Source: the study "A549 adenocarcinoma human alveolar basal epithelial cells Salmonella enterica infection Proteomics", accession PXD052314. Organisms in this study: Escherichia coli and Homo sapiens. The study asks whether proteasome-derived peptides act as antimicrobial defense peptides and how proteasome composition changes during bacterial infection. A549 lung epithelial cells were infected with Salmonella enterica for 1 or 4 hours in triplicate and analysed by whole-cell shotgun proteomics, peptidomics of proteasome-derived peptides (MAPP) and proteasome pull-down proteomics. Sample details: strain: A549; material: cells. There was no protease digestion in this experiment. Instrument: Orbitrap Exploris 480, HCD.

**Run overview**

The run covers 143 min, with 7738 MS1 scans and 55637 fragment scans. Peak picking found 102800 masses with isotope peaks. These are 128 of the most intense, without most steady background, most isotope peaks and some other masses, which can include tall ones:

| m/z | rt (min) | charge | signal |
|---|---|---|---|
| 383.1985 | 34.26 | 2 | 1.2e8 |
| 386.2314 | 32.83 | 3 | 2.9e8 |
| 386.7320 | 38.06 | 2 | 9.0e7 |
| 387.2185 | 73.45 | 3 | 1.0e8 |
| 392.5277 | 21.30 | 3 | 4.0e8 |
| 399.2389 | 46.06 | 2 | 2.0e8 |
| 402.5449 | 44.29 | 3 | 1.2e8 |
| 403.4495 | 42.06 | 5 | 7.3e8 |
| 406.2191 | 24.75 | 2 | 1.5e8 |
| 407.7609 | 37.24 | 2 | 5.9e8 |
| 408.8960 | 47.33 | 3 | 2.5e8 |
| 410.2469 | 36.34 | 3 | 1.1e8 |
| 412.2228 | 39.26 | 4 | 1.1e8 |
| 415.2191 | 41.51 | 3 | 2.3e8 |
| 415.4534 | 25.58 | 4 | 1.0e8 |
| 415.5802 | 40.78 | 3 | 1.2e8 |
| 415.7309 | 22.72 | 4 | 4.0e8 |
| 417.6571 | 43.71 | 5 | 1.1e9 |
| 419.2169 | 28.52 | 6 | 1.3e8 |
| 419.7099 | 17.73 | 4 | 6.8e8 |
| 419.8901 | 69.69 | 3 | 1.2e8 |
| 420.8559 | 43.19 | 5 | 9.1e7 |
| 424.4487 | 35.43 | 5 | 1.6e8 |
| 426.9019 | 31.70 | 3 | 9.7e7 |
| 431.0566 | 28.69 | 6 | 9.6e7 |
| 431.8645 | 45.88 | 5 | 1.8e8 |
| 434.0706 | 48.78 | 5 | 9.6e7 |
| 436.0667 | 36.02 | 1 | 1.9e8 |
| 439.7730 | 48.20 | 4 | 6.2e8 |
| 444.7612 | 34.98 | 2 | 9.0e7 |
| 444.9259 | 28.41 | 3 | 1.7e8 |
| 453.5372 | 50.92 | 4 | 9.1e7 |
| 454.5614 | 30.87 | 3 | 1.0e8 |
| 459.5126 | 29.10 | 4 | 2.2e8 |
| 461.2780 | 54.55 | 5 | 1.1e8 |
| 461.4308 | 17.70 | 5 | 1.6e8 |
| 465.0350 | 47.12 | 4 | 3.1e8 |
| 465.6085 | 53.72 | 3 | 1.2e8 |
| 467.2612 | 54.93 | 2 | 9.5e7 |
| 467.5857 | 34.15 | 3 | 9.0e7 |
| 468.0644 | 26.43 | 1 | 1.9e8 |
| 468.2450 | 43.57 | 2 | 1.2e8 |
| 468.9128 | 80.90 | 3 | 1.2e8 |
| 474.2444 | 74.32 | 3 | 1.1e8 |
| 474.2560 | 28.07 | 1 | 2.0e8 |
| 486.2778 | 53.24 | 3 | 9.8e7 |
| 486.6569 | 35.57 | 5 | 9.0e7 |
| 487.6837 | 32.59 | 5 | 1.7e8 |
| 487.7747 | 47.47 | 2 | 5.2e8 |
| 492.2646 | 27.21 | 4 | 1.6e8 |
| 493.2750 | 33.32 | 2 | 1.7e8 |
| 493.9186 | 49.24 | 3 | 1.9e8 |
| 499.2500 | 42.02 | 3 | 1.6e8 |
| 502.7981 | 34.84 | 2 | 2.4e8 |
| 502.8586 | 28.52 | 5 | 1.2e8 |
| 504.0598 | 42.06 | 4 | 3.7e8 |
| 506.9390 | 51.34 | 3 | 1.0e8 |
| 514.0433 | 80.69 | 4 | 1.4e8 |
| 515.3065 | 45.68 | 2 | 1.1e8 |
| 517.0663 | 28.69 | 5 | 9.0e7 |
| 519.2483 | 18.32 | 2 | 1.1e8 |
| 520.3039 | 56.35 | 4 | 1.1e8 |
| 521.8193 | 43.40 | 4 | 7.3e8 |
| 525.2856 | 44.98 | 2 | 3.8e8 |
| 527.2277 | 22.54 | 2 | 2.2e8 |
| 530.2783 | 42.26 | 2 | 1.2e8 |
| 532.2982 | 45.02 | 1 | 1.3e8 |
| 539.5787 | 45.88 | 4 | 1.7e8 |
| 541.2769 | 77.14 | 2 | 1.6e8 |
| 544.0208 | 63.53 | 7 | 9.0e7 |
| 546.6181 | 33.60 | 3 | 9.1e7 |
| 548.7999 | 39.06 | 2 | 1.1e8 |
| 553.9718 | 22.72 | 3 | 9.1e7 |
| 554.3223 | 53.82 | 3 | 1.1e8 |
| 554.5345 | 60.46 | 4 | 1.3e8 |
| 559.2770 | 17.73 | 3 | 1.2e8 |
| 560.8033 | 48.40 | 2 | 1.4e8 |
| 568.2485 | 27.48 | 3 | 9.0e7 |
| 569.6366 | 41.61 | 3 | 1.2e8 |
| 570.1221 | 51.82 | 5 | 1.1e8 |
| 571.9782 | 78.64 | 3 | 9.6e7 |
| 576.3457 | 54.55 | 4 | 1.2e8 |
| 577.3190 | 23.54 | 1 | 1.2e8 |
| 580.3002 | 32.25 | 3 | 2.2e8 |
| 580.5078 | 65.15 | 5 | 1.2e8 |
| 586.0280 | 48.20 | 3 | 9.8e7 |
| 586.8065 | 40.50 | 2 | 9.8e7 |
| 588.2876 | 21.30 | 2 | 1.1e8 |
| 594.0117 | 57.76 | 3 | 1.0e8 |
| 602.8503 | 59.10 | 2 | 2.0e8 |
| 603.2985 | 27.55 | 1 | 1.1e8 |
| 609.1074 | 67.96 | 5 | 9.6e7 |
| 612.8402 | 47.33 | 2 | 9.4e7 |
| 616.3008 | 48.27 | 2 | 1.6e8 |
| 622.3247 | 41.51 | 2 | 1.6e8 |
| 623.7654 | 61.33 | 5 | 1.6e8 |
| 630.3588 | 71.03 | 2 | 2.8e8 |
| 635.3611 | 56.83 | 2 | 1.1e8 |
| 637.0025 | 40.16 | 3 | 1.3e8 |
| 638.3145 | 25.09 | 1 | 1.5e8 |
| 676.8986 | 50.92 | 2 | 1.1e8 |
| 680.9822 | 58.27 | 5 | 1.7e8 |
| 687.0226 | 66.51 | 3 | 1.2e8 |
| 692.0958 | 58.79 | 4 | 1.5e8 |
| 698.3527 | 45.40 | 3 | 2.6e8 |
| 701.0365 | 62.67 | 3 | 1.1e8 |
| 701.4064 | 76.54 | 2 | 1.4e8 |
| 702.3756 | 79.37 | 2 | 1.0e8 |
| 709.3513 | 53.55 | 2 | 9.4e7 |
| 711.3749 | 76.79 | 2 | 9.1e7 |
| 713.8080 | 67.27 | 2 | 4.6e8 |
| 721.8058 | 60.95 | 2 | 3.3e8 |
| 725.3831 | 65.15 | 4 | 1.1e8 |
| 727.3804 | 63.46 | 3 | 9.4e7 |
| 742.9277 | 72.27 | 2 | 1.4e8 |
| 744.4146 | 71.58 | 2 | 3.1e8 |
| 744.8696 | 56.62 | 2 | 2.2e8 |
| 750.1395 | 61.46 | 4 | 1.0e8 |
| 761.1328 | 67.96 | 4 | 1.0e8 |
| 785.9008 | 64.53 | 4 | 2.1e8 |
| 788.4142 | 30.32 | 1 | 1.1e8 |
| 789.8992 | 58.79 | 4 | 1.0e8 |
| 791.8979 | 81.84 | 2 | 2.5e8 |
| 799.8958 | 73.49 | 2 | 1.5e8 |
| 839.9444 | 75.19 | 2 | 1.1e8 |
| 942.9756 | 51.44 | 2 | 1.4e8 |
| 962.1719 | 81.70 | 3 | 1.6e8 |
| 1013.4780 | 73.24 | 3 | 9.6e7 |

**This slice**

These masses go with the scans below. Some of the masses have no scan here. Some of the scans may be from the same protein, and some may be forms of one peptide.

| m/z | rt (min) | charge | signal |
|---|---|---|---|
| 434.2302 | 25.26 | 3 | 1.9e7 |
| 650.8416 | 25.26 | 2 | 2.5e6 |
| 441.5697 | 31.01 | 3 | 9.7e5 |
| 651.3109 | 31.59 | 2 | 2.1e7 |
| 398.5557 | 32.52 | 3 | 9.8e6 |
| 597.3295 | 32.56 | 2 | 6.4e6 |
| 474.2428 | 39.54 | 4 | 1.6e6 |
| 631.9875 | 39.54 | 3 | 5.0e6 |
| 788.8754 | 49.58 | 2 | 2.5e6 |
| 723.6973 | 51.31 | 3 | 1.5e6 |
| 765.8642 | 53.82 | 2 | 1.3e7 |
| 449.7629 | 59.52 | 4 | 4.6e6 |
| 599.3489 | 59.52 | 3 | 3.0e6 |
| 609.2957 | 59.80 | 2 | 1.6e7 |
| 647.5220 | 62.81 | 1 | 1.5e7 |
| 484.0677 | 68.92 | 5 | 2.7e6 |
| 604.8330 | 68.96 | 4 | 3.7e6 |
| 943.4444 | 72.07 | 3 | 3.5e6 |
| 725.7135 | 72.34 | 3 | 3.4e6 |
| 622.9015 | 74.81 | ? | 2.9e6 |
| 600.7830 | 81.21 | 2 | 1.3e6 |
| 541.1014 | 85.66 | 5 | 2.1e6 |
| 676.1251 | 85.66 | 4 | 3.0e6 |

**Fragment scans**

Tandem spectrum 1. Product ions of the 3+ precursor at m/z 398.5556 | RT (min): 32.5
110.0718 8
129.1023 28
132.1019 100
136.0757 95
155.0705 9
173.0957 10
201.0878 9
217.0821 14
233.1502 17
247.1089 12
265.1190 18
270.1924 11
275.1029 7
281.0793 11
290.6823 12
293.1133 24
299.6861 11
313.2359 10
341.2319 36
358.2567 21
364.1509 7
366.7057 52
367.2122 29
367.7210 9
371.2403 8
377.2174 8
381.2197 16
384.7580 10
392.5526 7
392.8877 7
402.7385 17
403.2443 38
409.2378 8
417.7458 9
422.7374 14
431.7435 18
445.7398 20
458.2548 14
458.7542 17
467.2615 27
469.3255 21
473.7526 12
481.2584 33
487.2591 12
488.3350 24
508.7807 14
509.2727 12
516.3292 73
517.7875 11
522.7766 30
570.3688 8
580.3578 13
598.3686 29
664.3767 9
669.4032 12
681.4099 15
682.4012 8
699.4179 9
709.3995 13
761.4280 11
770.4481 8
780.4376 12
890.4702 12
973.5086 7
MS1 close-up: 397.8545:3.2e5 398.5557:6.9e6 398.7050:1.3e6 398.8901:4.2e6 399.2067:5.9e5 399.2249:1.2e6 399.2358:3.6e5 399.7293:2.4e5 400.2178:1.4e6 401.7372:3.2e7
Call: RLAKEYEATL - 99%
Explained peaks: y1 = 132.1019; imm Y = 136.0757; EA internal = 201.0878; y2 = 233.1502; EY-CO internal = 265.1190; b2 = 270.1924; EY-H2O internal = 275.1029; b5-H2O(2+) = 290.6823; EY internal = 293.1133; b5(2+) = 299.6861; a3 = 313.2359; b3 = 341.2319; YEA internal = 364.1509; b6(2+) = 381.2197; precursor-H2O(3+) = 392.5526; precursor-H2O(3+)+i = 392.8877; b7(2+) = 445.7398; b4 = 469.3255; b8(2+) = 481.2584; b9-H2O(2+) = 522.7766; a5 = 570.3688; b5-H2O = 580.3578; b5 = 598.3686; b6 = 761.4280; b7 = 890.4702

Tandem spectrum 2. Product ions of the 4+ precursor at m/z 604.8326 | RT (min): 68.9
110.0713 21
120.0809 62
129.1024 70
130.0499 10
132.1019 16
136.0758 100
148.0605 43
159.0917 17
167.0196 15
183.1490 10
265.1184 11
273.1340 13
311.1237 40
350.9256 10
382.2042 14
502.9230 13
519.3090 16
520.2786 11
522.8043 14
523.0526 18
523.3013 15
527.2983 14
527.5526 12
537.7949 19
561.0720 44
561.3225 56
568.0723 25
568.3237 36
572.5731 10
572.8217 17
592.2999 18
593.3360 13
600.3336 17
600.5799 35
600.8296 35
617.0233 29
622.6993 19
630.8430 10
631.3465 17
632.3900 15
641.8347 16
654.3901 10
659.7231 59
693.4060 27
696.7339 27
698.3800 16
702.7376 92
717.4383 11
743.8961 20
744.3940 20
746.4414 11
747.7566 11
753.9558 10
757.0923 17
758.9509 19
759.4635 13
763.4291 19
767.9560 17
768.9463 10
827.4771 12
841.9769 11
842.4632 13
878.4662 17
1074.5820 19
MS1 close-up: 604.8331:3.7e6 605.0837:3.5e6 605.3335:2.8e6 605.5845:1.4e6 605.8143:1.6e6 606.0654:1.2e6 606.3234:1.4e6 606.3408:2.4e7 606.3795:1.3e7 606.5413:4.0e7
Call: SRRHPEYAVSVLLRLAKEYE - 90%
Explained peaks: imm H = 110.0713; y1-H2O = 130.0499; imm Y = 136.0758; y1 = 148.0605; y2 = 311.1237; b6(2+) = 382.2042; b4-NH3 = 520.2786; b10(2+) = 592.2999; precursor-H2O(4+) = 600.3336; precursor-NH3(4+) = 600.5799; precursor-NH3(4+)+i = 600.8296; b16(3+) = 617.0233; b11(2+) = 641.8347; b17(3+) = 659.7231; b12(2+) = 698.3800; b18(3+) = 702.7376; b19(3+) = 757.0923

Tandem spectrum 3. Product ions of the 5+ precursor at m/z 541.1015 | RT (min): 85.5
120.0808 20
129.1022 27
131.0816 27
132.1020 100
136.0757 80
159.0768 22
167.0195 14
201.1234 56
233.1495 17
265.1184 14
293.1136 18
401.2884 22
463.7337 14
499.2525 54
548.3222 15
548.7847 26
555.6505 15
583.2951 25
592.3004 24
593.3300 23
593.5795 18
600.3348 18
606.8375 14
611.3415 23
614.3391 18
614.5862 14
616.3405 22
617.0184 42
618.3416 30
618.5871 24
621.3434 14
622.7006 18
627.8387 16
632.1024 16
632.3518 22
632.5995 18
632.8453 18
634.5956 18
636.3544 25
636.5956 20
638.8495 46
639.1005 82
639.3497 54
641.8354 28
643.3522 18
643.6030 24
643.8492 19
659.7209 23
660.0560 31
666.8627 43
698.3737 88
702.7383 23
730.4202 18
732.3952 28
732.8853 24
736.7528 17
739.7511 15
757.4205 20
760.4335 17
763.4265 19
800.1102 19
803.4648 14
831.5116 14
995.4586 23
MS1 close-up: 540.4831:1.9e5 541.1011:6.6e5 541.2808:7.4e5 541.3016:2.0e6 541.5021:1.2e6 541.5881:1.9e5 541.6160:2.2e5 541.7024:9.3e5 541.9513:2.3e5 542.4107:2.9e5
Against scan 2, this peptide measures about 285.17 Da heavier. The peaks in common include that scan's b10(2+), b11(2+), b12(2+), b16(3+), b17(3+) and b18(3+).
Call: SRRHPEYAVSVLLRLAKEYEATL - 99%
Explained peaks: y1 = 132.1020; imm Y = 136.0757; y2 = 233.1495; b7(2+) = 463.7337; b8(2+) = 499.2525; b9(2+) = 548.7847; b14(3+) = 555.6505; b10-H2O(2+) = 583.2951; b10(2+) = 592.3004; b5-H2O = 616.3405; b16(3+) = 617.0184; b11(2+) = 641.8354; b17(3+) = 659.7209; b17(3+)+i = 660.0560; b12(2+) = 698.3737; b18(3+) = 702.7383; b20(3+) = 800.1102; y14(2+) = 803.4648

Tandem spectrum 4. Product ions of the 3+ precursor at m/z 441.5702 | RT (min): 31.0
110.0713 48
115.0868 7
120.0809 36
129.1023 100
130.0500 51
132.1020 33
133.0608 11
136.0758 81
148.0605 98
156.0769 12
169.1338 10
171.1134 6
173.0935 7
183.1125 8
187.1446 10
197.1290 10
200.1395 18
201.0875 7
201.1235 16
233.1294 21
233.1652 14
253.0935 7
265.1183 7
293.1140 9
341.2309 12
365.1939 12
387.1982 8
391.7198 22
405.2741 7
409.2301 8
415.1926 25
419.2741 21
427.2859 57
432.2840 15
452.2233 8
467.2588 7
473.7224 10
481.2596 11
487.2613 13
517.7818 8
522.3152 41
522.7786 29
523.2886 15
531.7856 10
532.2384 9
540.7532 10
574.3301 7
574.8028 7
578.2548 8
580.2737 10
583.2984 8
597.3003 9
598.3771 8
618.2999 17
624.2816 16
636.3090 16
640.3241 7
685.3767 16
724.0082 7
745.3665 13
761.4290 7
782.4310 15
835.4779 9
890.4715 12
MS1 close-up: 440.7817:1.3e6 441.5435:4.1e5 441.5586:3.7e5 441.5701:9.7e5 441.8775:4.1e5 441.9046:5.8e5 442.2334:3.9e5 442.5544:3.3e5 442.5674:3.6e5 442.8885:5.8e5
Against scan 1, the neutral mass is about 129.04 Da heavier. Shared peaks include scan 1's b3, b5, b6, b7 and b8(2+).
Call: RLAKEYEATLE - 99%
Explained peaks: y1-H2O = 130.0500; imm Y = 136.0758; y1 = 148.0605; b3 = 341.2309; b8(2+) = 481.2596; b9-H2O(2+) = 522.7786; b9(2+) = 531.7856; y10-H2O(2+) = 574.8028; b5 = 598.3771; b6 = 761.4290; b7 = 890.4715

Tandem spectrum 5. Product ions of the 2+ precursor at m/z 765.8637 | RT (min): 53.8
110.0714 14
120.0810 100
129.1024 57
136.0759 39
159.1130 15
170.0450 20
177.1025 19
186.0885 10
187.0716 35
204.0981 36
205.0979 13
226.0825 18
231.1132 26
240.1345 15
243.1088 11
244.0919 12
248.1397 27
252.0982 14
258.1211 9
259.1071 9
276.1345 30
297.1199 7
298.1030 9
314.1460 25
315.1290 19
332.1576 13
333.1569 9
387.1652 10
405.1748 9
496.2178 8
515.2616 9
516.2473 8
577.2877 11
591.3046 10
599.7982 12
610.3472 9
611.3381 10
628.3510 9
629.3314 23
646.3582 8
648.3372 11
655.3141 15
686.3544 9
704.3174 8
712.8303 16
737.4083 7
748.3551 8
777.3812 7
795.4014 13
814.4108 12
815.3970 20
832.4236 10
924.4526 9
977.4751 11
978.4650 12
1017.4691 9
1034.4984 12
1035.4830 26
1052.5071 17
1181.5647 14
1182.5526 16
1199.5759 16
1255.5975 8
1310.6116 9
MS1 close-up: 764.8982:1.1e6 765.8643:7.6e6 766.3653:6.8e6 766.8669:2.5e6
Call: QFEKLGEYGFQNA - 99%
Explained peaks: imm F = 120.0810; imm Y = 136.0759; GF-CO internal = 177.1025; y2-H2O = 186.0885; y2-NH3 = 187.0716; y2 = 204.0981; GF internal = 205.0979; QN internal = 243.1088; a2 = 248.1397; b2-H2O = 258.1211; b2-NH3 = 259.1071; b2 = 276.1345; y3-H2O = 314.1460; y3-NH3 = 315.1290; y3 = 332.1576; GFQ internal = 333.1569; b3-H2O = 387.1652; b3 = 405.1748; YGFQ internal = 496.2178; b4-H2O = 515.2616; b4-NH3 = 516.2473; b5-H2O = 628.3510; b5-NH3 = 629.3314; b5 = 646.3582; b11-H2O(2+) = 655.3141; b6-NH3 = 686.3544; b12-NH3(2+) = 712.8303; b7-H2O = 814.4108; b7-NH3 = 815.3970; b7 = 832.4236; b8-H2O = 977.4751; b8-NH3 = 978.4650; b9-H2O = 1034.4984; b9-NH3 = 1035.4830; b9 = 1052.5071; b10-H2O = 1181.5647; b10-NH3 = 1182.5526; b10 = 1199.5759; y11 = 1255.5975; b11-NH3 = 1310.6116

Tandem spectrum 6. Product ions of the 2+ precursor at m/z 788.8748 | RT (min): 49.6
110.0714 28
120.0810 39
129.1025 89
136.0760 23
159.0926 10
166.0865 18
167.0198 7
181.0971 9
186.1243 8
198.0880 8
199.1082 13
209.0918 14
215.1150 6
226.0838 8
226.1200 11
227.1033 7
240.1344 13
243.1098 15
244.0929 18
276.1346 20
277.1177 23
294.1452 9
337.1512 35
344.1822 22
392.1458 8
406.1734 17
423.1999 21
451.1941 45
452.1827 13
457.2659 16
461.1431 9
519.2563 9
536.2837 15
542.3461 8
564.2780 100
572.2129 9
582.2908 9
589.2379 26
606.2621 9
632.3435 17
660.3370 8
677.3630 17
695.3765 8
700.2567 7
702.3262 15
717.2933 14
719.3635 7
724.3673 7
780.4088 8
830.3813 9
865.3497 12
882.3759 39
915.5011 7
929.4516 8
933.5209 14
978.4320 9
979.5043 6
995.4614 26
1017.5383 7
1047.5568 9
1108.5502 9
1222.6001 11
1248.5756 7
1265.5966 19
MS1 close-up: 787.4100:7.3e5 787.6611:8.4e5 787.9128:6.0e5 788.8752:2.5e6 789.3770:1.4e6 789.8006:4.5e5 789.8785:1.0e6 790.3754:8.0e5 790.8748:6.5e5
Call: EPQNLIKQNCDQF - 99%
Explained peaks: imm F = 120.0810; y1 = 166.0865; a2 = 199.1082; b2-H2O = 209.0918; QN-CO internal = 215.1150; PQ internal = 226.1200; b2 = 227.1033; QN internal = 243.1098; DQ internal = 244.0929; y2-H2O = 276.1346; y2-NH3 = 277.1177; y2 = 294.1452; b3-H2O = 337.1512; y3-NH3 = 392.1458; b4-H2O = 451.1941; b4-NH3 = 452.1827; QNCD internal = 461.1431; b5-H2O = 564.2780; b5 = 582.2908; b6-H2O = 677.3630; b6 = 695.3765; y12(2+) = 724.3673; y7-NH3 = 865.3497; y7 = 882.3759; b8-H2O = 933.5209; y8-NH3 = 978.4320; y8 = 995.4614; b9-H2O = 1047.5568; y9 = 1108.5502; y10 = 1222.6001; b11-H2O = 1265.5966

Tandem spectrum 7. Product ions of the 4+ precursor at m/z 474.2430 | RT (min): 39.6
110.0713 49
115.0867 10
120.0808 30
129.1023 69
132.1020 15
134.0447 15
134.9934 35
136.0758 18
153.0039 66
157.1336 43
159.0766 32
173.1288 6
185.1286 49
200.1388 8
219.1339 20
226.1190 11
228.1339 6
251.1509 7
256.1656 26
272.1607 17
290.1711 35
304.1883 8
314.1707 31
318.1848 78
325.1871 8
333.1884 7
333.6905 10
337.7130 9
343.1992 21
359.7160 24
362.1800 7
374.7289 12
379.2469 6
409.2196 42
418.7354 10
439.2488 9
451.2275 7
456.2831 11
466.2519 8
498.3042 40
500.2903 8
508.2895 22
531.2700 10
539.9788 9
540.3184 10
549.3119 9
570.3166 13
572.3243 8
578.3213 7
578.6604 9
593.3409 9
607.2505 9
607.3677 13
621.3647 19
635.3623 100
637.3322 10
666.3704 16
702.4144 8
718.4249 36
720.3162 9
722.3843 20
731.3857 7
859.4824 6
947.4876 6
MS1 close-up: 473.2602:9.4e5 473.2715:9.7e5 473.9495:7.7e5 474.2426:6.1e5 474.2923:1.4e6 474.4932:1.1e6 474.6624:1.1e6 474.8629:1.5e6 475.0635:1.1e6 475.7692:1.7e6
Call: KHLVDEPQNLIKQNCD - 90%
Explained peaks: imm H = 110.0713; y1 = 134.0447; b3 = 379.2469; b9(2+) = 531.2700; b5 = 593.3409; y5 = 607.2505; b6 = 722.3843; b8 = 947.4876

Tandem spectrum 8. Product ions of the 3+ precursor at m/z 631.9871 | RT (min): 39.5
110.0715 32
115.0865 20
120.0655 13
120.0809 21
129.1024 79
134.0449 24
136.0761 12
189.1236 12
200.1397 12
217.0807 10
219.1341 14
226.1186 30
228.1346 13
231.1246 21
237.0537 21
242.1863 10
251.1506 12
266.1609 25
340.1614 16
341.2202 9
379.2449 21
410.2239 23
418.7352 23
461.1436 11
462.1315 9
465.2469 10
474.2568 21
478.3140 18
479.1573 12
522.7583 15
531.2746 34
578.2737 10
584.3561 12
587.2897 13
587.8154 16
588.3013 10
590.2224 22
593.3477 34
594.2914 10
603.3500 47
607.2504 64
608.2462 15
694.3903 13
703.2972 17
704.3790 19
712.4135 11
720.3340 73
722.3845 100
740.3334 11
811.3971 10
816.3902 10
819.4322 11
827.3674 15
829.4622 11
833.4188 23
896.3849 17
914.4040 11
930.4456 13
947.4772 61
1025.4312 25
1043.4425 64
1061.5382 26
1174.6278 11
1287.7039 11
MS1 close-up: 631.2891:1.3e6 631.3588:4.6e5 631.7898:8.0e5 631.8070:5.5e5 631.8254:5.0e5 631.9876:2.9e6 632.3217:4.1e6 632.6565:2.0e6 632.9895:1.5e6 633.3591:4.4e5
Same neutral mass as scan 7, at another charge and at about the same time. Recurring here: that scan's b3, b5, b6, b9(2+), y1 and y5.
Call: KHLVDEPQNLIKQNCD - 99%
Explained peaks: imm H = 110.0715; y1 = 134.0449; NL-CO internal = 200.1397; PQ internal = 226.1186; NL internal = 228.1346; y2 = 237.0537; IK internal = 242.1863; HL internal = 251.1506; b2 = 266.1609; PQN internal = 340.1614; NLI internal = 341.2202; b3 = 379.2449; b7(2+) = 410.2239; y4-H2O = 461.1436; y4-NH3 = 462.1315; b8-H2O(2+) = 465.2469; b8(2+) = 474.2568; b4 = 478.3140; y4 = 479.1573; b9-NH3(2+) = 522.7583; b9(2+) = 531.2746; y10-NH3(2+) = 578.2737; b10(2+) = 587.8154; y5-NH3 = 590.2224; b5 = 593.3477; y5 = 607.2504; a6 = 694.3903; b6-H2O = 704.3790; y6 = 720.3340; b6 = 722.3845; y7-NH3 = 816.3902; b7 = 819.4322; b14(2+) = 829.4622; y7 = 833.4188; y8-NH3 = 930.4456; precursor(2+) = 947.4772; b9 = 1061.5382; b10 = 1174.6278; b11 = 1287.7039

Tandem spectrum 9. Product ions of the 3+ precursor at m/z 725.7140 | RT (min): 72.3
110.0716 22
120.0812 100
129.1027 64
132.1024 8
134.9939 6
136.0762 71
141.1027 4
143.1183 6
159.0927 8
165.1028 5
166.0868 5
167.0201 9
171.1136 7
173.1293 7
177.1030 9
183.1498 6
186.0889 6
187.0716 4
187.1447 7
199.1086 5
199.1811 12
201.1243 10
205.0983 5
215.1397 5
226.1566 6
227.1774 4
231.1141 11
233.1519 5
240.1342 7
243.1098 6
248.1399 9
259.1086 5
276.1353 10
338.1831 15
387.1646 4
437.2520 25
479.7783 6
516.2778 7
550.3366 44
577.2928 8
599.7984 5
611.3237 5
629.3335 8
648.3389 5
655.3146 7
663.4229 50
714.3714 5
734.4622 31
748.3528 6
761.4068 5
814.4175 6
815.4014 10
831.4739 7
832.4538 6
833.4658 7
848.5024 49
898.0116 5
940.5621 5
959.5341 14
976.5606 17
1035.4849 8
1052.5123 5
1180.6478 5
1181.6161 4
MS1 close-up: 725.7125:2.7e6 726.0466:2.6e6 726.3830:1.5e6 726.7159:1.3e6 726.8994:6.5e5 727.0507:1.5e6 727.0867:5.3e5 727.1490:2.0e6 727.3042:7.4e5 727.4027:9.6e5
Relative to scan 5, this peptide measures about 644.41 Da heavier. The peaks in common include that scan's b2 and b9. Moved by the same mass: that scan's y2 to 848.5024 (y7 here), y3 to 976.5606 (y8 here).
Call: QFEKLGEYGFQNALIVRY - 99%
Explained peaks: imm F = 120.0812; imm Y = 136.0762; LG-CO internal = 143.1183; LG internal = 171.1136; GF-CO internal = 177.1030; NA internal = 186.0889; GE internal = 187.0716; LI-CO internal = 199.1811; GF internal = 205.0983; LI internal = 227.1774; QN internal = 243.1098; a2 = 248.1399; b2-NH3 = 259.1086; b2 = 276.1353; y2 = 338.1831; b3-H2O = 387.1646; y3 = 437.2520; y4 = 550.3366; b5-NH3 = 629.3335; b11-H2O(2+) = 655.3146; y5 = 663.4229; y6 = 734.4622; b13-NH3(2+) = 748.3528; b7-H2O = 814.4175; b7-NH3 = 815.4014; y7-NH3 = 831.4739; y7 = 848.5024; y8-NH3 = 959.5341; y8 = 976.5606; b9-NH3 = 1035.4849; b9 = 1052.5123; y10 = 1180.6478

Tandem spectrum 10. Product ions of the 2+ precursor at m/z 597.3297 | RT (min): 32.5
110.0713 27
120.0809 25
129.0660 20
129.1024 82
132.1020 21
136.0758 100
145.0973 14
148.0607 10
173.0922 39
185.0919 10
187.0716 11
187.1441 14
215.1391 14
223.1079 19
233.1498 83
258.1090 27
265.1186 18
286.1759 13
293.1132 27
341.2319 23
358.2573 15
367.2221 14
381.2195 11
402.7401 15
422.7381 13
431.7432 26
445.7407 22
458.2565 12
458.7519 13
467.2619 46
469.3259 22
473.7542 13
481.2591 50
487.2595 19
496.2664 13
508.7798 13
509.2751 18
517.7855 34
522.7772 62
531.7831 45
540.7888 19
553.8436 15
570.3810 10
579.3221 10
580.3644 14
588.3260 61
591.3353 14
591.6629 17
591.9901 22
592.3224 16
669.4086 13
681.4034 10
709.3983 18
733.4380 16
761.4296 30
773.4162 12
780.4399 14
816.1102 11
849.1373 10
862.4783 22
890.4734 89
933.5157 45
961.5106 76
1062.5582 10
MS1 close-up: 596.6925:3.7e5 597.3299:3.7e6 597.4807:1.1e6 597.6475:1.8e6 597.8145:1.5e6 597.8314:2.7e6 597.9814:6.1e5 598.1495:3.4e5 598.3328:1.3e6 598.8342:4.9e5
The same neutral mass as scan 1, in a different charge state and at about the same time. The peaks in common include that scan's b4, b6, b6(2+), b7, b7(2+), b8(2+), y1 and y2.
Call: RLAKEYEATL - 99%
Explained peaks: y1 = 132.1020; imm Y = 136.0758; AT-CO internal = 145.0973; AT internal = 173.0922; y2-H2O = 215.1391; y2 = 233.1498; EY-CO internal = 265.1186; y3-H2O = 286.1759; EY internal = 293.1132; b3 = 341.2319; b6(2+) = 381.2195; b7(2+) = 445.7407; b4 = 469.3259; b8(2+) = 481.2591; b9-H2O(2+) = 522.7772; b9(2+) = 531.7831; precursor-H2O(2+) = 588.3260; a6 = 733.4380; b6 = 761.4296; a7 = 862.4783; b7 = 890.4734; a8 = 933.5157; b8 = 961.5106; b9 = 1062.5582

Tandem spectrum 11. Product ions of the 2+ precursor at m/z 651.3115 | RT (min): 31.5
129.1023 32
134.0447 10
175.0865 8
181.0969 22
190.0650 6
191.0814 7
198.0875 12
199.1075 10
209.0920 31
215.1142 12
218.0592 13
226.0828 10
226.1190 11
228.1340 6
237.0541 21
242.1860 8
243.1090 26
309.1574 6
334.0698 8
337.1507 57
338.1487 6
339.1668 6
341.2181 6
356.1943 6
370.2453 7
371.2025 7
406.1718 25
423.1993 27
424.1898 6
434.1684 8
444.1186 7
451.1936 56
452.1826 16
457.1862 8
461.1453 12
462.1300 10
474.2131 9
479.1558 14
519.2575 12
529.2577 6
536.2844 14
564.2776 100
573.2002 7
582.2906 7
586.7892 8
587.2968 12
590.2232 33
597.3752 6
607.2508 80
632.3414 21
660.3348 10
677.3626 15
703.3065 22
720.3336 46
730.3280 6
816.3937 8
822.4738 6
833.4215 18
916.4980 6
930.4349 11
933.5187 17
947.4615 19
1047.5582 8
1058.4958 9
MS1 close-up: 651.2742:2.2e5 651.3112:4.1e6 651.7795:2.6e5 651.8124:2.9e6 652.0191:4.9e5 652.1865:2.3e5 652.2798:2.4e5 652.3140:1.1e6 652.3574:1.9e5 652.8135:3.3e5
Against scan 6, this peptide measures about 275.13 Da lighter. Recurring here: scan 6's b5. Moved by the same mass: that scan's y7 to 607.2508 (y5 here), y8 to 720.3336 (y6 here), y9 to 833.4215 (y7 here), y10 to 947.4615 (y8 here).
Call: EPQNLIKQNCD - 99%
Explained peaks: y1 = 134.0447; NC-CO internal = 190.0650; a2 = 199.1075; b2-H2O = 209.0920; QN-CO internal = 215.1142; NC internal = 218.0592; PQ internal = 226.1190; NL internal = 228.1340; y2 = 237.0541; IK internal = 242.1860; QN internal = 243.1090; y3-NH3 = 334.0698; b3-H2O = 337.1507; NLI internal = 341.2181; QNL internal = 356.1943; IKQ internal = 370.2453; KQN internal = 371.2025; b4-H2O = 451.1936; b4-NH3 = 452.1826; y4-H2O = 461.1453; y4-NH3 = 462.1300; KQNC internal = 474.2131; y4 = 479.1558; y9-H2O(2+) = 529.2577; b5-H2O = 564.2776; b5 = 582.2906; y10(2+) = 586.7892; y5-NH3 = 590.2232; y5 = 607.2508; b6-H2O = 677.3626; y6-NH3 = 703.3065; y6 = 720.3336; y7-NH3 = 816.3937; y7 = 833.4215; y8-NH3 = 930.4349; b8-H2O = 933.5187; y8 = 947.4615; b9-H2O = 1047.5582; y9-NH3 = 1058.4958

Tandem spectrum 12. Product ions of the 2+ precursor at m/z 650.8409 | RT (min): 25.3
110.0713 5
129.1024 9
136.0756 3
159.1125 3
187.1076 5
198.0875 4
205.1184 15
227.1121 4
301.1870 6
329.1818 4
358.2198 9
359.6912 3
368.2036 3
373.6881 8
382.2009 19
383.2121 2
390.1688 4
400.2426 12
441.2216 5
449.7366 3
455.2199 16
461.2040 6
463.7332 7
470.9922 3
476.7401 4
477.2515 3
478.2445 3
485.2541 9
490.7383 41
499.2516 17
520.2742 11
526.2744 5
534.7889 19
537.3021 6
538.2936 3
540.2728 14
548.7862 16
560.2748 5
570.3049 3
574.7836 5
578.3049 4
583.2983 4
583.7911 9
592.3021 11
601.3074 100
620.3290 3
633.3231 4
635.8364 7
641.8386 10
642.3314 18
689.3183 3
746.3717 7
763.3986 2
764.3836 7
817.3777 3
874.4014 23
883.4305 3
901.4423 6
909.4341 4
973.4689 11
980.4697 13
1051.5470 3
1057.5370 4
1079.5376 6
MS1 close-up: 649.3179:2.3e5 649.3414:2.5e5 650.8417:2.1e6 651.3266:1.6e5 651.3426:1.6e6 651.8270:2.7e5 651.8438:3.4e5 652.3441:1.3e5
Compared with scan 3, the neutral mass is about 1400.80 Da lighter. The peaks in common include scan 3's b7(2+), b8(2+), b9(2+) and b10(2+).
Call: SRRHPEYAVSV - 99%
Explained peaks: imm H = 110.0713; imm Y = 136.0756; y2-H2O = 187.1076; y2 = 205.1184; b2-NH3 = 227.1121; b6-NH3(2+) = 373.6881; b6(2+) = 382.2009; b3-NH3 = 383.2121; PEY internal = 390.1688; b3 = 400.2426; b7-NH3(2+) = 455.2199; PEYA internal = 461.2040; b7(2+) = 463.7332; b8-NH3(2+) = 490.7383; b8(2+) = 499.2516; b4-NH3 = 520.2742; b4 = 537.3021; b9-NH3(2+) = 540.2728; b9(2+) = 548.7862; PEYAV internal = 560.2748; b10-H2O(2+) = 583.2983; b10-NH3(2+) = 583.7911; b10(2+) = 592.3021; precursor-H2O(2+) = 641.8386; precursor-NH3(2+) = 642.3314; b6-NH3 = 746.3717; b6 = 763.3986; y7 = 764.3836; y8-H2O = 883.4305; y8 = 901.4423; b7-NH3 = 909.4341; b8-NH3 = 980.4697; y9 = 1057.5370; b9-NH3 = 1079.5376

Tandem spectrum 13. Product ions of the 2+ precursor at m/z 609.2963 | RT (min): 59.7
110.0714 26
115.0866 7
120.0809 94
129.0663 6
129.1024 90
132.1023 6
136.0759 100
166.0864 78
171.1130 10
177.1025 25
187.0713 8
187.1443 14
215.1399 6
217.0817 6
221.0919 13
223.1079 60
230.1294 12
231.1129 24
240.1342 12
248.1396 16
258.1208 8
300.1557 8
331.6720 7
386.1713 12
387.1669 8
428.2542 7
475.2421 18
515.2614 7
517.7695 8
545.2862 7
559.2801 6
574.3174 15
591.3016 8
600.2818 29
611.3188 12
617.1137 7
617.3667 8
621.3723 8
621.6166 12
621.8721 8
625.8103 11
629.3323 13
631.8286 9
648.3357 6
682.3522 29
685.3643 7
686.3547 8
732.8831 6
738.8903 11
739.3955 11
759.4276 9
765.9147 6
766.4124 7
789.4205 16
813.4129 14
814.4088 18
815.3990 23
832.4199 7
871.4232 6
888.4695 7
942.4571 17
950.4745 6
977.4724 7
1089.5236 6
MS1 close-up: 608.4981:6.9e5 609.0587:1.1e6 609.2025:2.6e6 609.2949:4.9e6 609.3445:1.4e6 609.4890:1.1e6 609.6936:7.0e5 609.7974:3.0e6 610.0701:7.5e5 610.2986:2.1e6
Call: QFEKLGEYGF - 99%
Explained peaks: imm F = 120.0809; imm Y = 136.0759; y1 = 166.0864; LG internal = 171.1130; GE internal = 187.0713; YG internal = 221.0919; y2 = 223.1079; a2 = 248.1396; b2-H2O = 258.1208; LGE internal = 300.1557; y3 = 386.1713; b3-H2O = 387.1669; b4-H2O = 515.2614; b5-NH3 = 629.3323; b6-H2O = 685.3643; b6-NH3 = 686.3547; y7 = 813.4129; b7-H2O = 814.4088; b7-NH3 = 815.3990; b7 = 832.4199; y8 = 942.4571; b8-H2O = 977.4724; y9 = 1089.5236

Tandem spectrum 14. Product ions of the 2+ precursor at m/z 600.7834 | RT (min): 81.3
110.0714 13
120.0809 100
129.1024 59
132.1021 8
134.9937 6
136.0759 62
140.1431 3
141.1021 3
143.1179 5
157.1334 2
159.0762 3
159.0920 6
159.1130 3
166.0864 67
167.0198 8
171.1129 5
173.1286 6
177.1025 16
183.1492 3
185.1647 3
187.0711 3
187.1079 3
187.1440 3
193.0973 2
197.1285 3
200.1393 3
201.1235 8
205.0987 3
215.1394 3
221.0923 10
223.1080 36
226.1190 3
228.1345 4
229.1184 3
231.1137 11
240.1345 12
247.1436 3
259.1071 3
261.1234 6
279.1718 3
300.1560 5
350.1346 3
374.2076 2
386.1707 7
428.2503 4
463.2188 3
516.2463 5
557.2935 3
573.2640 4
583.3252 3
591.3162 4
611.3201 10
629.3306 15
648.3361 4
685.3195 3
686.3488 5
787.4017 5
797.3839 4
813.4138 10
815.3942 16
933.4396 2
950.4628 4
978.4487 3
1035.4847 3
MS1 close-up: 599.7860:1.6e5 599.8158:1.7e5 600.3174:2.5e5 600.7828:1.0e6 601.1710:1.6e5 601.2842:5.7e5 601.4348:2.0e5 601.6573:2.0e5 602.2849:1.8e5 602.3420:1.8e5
Against scan 13, the neutral mass is about 17.03 Da lighter. Shared peaks include scan 13's y1, y2, y3 and y7. Shifted by that mass: scan 13's b7 to 815.3942.
Call: (pyro)-QFEKLGEYGF - 99%
Explained peaks: imm F = 120.0809; imm Y = 136.0759; LG-CO internal = 143.1179; GE-CO internal = 159.0762; y1 = 166.0864; LG internal = 171.1129; GE internal = 187.0711; YG-CO internal = 193.0973; y2-H2O = 205.0987; YG internal = 221.0923; y2 = 223.1080; a2 = 231.1137; b2 = 259.1071; LGE internal = 300.1560; GEY internal = 350.1346; y3 = 386.1707; EKLG internal = 428.2503; y8-NH3(2+) = 463.2188; b4 = 516.2463; b5-H2O = 611.3201; b5 = 629.3306; y6 = 685.3195; b6 = 686.3488; a7 = 787.4017; b7-H2O = 797.3839; y7 = 813.4138; b7 = 815.3942; a8 = 950.4628; b8 = 978.4487; b9 = 1035.4847

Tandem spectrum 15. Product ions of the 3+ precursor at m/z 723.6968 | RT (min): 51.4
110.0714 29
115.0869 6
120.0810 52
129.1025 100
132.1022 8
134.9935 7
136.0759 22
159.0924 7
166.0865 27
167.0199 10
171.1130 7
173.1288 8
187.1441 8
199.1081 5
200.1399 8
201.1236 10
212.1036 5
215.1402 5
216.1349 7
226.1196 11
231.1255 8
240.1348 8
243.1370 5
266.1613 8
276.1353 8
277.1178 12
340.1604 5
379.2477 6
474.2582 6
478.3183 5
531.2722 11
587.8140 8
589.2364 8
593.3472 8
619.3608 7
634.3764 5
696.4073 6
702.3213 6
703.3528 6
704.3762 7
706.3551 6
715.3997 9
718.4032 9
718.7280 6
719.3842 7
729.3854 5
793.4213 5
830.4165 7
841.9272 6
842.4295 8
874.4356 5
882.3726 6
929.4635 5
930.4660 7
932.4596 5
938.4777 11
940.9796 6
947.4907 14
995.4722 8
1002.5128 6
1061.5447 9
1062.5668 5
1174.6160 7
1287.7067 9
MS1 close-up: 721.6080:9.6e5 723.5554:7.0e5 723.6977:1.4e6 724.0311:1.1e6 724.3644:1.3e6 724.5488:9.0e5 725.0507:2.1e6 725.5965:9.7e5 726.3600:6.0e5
Against scan 7, the neutral mass is about 275.13 Da heavier. Shared peaks include that scan's b3, b5, b8 and b9(2+). Shifted by that mass: that scan's y5 to 882.3726 (y7 here).
Call: KHLVDEPQNLIKQNCDQF - 99%
Explained peaks: imm H = 110.0714; imm F = 120.0810; y1 = 166.0865; b2 = 266.1613; y2-H2O = 276.1353; y2-NH3 = 277.1178; PQN internal = 340.1604; b3 = 379.2477; b8(2+) = 474.2582; b4 = 478.3183; b9(2+) = 531.2722; b10(2+) = 587.8140; b5 = 593.3472; b6-H2O = 704.3762; y7 = 882.3726; b16-H2O(2+) = 929.4635; b8-NH3 = 930.4660; b16(2+) = 938.4777; b8 = 947.4907; y8 = 995.4722; b17(2+) = 1002.5128; b9 = 1061.5447; b10 = 1174.6160; b11 = 1287.7067

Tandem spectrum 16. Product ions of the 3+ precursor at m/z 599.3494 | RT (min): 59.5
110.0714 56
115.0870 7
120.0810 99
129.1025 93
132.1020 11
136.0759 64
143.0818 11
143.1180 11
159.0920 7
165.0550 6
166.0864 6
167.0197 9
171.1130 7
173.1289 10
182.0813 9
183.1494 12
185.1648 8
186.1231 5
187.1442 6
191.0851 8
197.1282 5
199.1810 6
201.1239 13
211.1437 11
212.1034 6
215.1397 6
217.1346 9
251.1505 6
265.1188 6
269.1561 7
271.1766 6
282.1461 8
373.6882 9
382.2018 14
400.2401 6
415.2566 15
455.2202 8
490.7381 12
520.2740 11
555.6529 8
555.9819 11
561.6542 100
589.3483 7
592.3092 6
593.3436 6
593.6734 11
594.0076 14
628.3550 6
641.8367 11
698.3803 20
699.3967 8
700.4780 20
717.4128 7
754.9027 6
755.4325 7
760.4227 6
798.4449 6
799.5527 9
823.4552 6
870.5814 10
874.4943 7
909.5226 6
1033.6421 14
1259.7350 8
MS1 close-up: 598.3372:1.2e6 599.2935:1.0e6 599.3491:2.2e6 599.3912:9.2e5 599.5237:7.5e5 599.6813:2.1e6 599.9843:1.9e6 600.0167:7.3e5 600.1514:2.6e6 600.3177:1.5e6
Compared with scan 12, the neutral mass is about 495.36 Da heavier. Recurring here: that scan's b3, b6(2+) and b10(2+). Shifted by that mass: that scan's y2 to 700.4780 (y6 here), y7 to 1259.7350 (y11 here).
Call: SRRHPEYAVSVLLRL - 99%
Explained peaks: imm H = 110.0714; y1 = 132.1020; imm Y = 136.0759; b4(2+) = 269.1561; y2-NH3 = 271.1766; b6-NH3(2+) = 373.6882; b6(2+) = 382.2018; b3 = 400.2401; b7-NH3(2+) = 455.2202; b8-NH3(2+) = 490.7381; b4-NH3 = 520.2740; b10(2+) = 592.3092; precursor-H2O(3+) = 593.3436; precursor-NH3(3+) = 593.6734; precursor-NH3(3+)+i = 594.0076; b11(2+) = 641.8367; b12(2+) = 698.3803; y6 = 700.4780; y7 = 799.5527; y8 = 870.5814; y9 = 1033.6421; y11 = 1259.7350

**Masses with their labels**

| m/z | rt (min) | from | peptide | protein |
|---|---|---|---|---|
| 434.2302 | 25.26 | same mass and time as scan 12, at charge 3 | SRRHPEYAVSV | ALB of Bos taurus, a contaminant |
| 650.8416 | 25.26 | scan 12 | SRRHPEYAVSV | ALB of Bos taurus, a contaminant |
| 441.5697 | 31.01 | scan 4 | RLAKEYEATLE | ALB of Bos taurus, a contaminant |
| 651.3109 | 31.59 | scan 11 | EPQNLIKQNCD | ALB of Bos taurus, a contaminant |
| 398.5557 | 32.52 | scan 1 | RLAKEYEATL | ALB of Bos taurus, a contaminant |
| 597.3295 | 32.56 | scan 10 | RLAKEYEATL | ALB of Bos taurus, a contaminant |
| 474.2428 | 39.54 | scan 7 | KHLVDEPQNLIKQNCD | ALB of Bos taurus, a contaminant |
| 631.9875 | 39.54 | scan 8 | KHLVDEPQNLIKQNCD | ALB of Bos taurus, a contaminant |
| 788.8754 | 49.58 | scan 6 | EPQNLIKQNCDQF | ALB of Bos taurus, a contaminant |
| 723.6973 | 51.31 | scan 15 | KHLVDEPQNLIKQNCDQF | ALB of Bos taurus, a contaminant |
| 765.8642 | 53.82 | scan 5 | QFEKLGEYGFQNA | ALB of Bos taurus, a contaminant |
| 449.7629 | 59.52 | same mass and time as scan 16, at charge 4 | SRRHPEYAVSVLLRL | ALB of Bos taurus, a contaminant |
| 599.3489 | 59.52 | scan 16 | SRRHPEYAVSVLLRL | ALB of Bos taurus, a contaminant |
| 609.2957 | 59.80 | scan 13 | QFEKLGEYGF | ALB of Bos taurus, a contaminant |
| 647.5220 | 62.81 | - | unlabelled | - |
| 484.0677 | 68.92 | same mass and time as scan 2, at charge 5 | SRRHPEYAVSVLLRLAKEYE | ALB of Bos taurus, a contaminant |
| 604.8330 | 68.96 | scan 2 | SRRHPEYAVSVLLRLAKEYE | ALB of Bos taurus, a contaminant |
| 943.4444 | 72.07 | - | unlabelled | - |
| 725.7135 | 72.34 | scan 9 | QFEKLGEYGFQNALIVRY | ALB of Bos taurus, a contaminant |
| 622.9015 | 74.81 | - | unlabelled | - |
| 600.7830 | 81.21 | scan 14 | (pyro)-QFEKLGEYGF | ALB of Bos taurus, a contaminant |
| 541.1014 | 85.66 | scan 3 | SRRHPEYAVSVLLRLAKEYEATL | ALB of Bos taurus, a contaminant |
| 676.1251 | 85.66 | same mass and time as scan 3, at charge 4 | SRRHPEYAVSVLLRLAKEYEATL | ALB of Bos taurus, a contaminant |

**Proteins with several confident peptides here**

- Scans 1, 2, 3, 4, 5, 6, 7, 8, 9, 10, 11, 12, 13, 14, 15 and 16: 13 peptides of Albumin (ALB, P02769, Bos taurus), a common contaminant. These scans cover residues 358-381 and 401-434 of its 607 residues.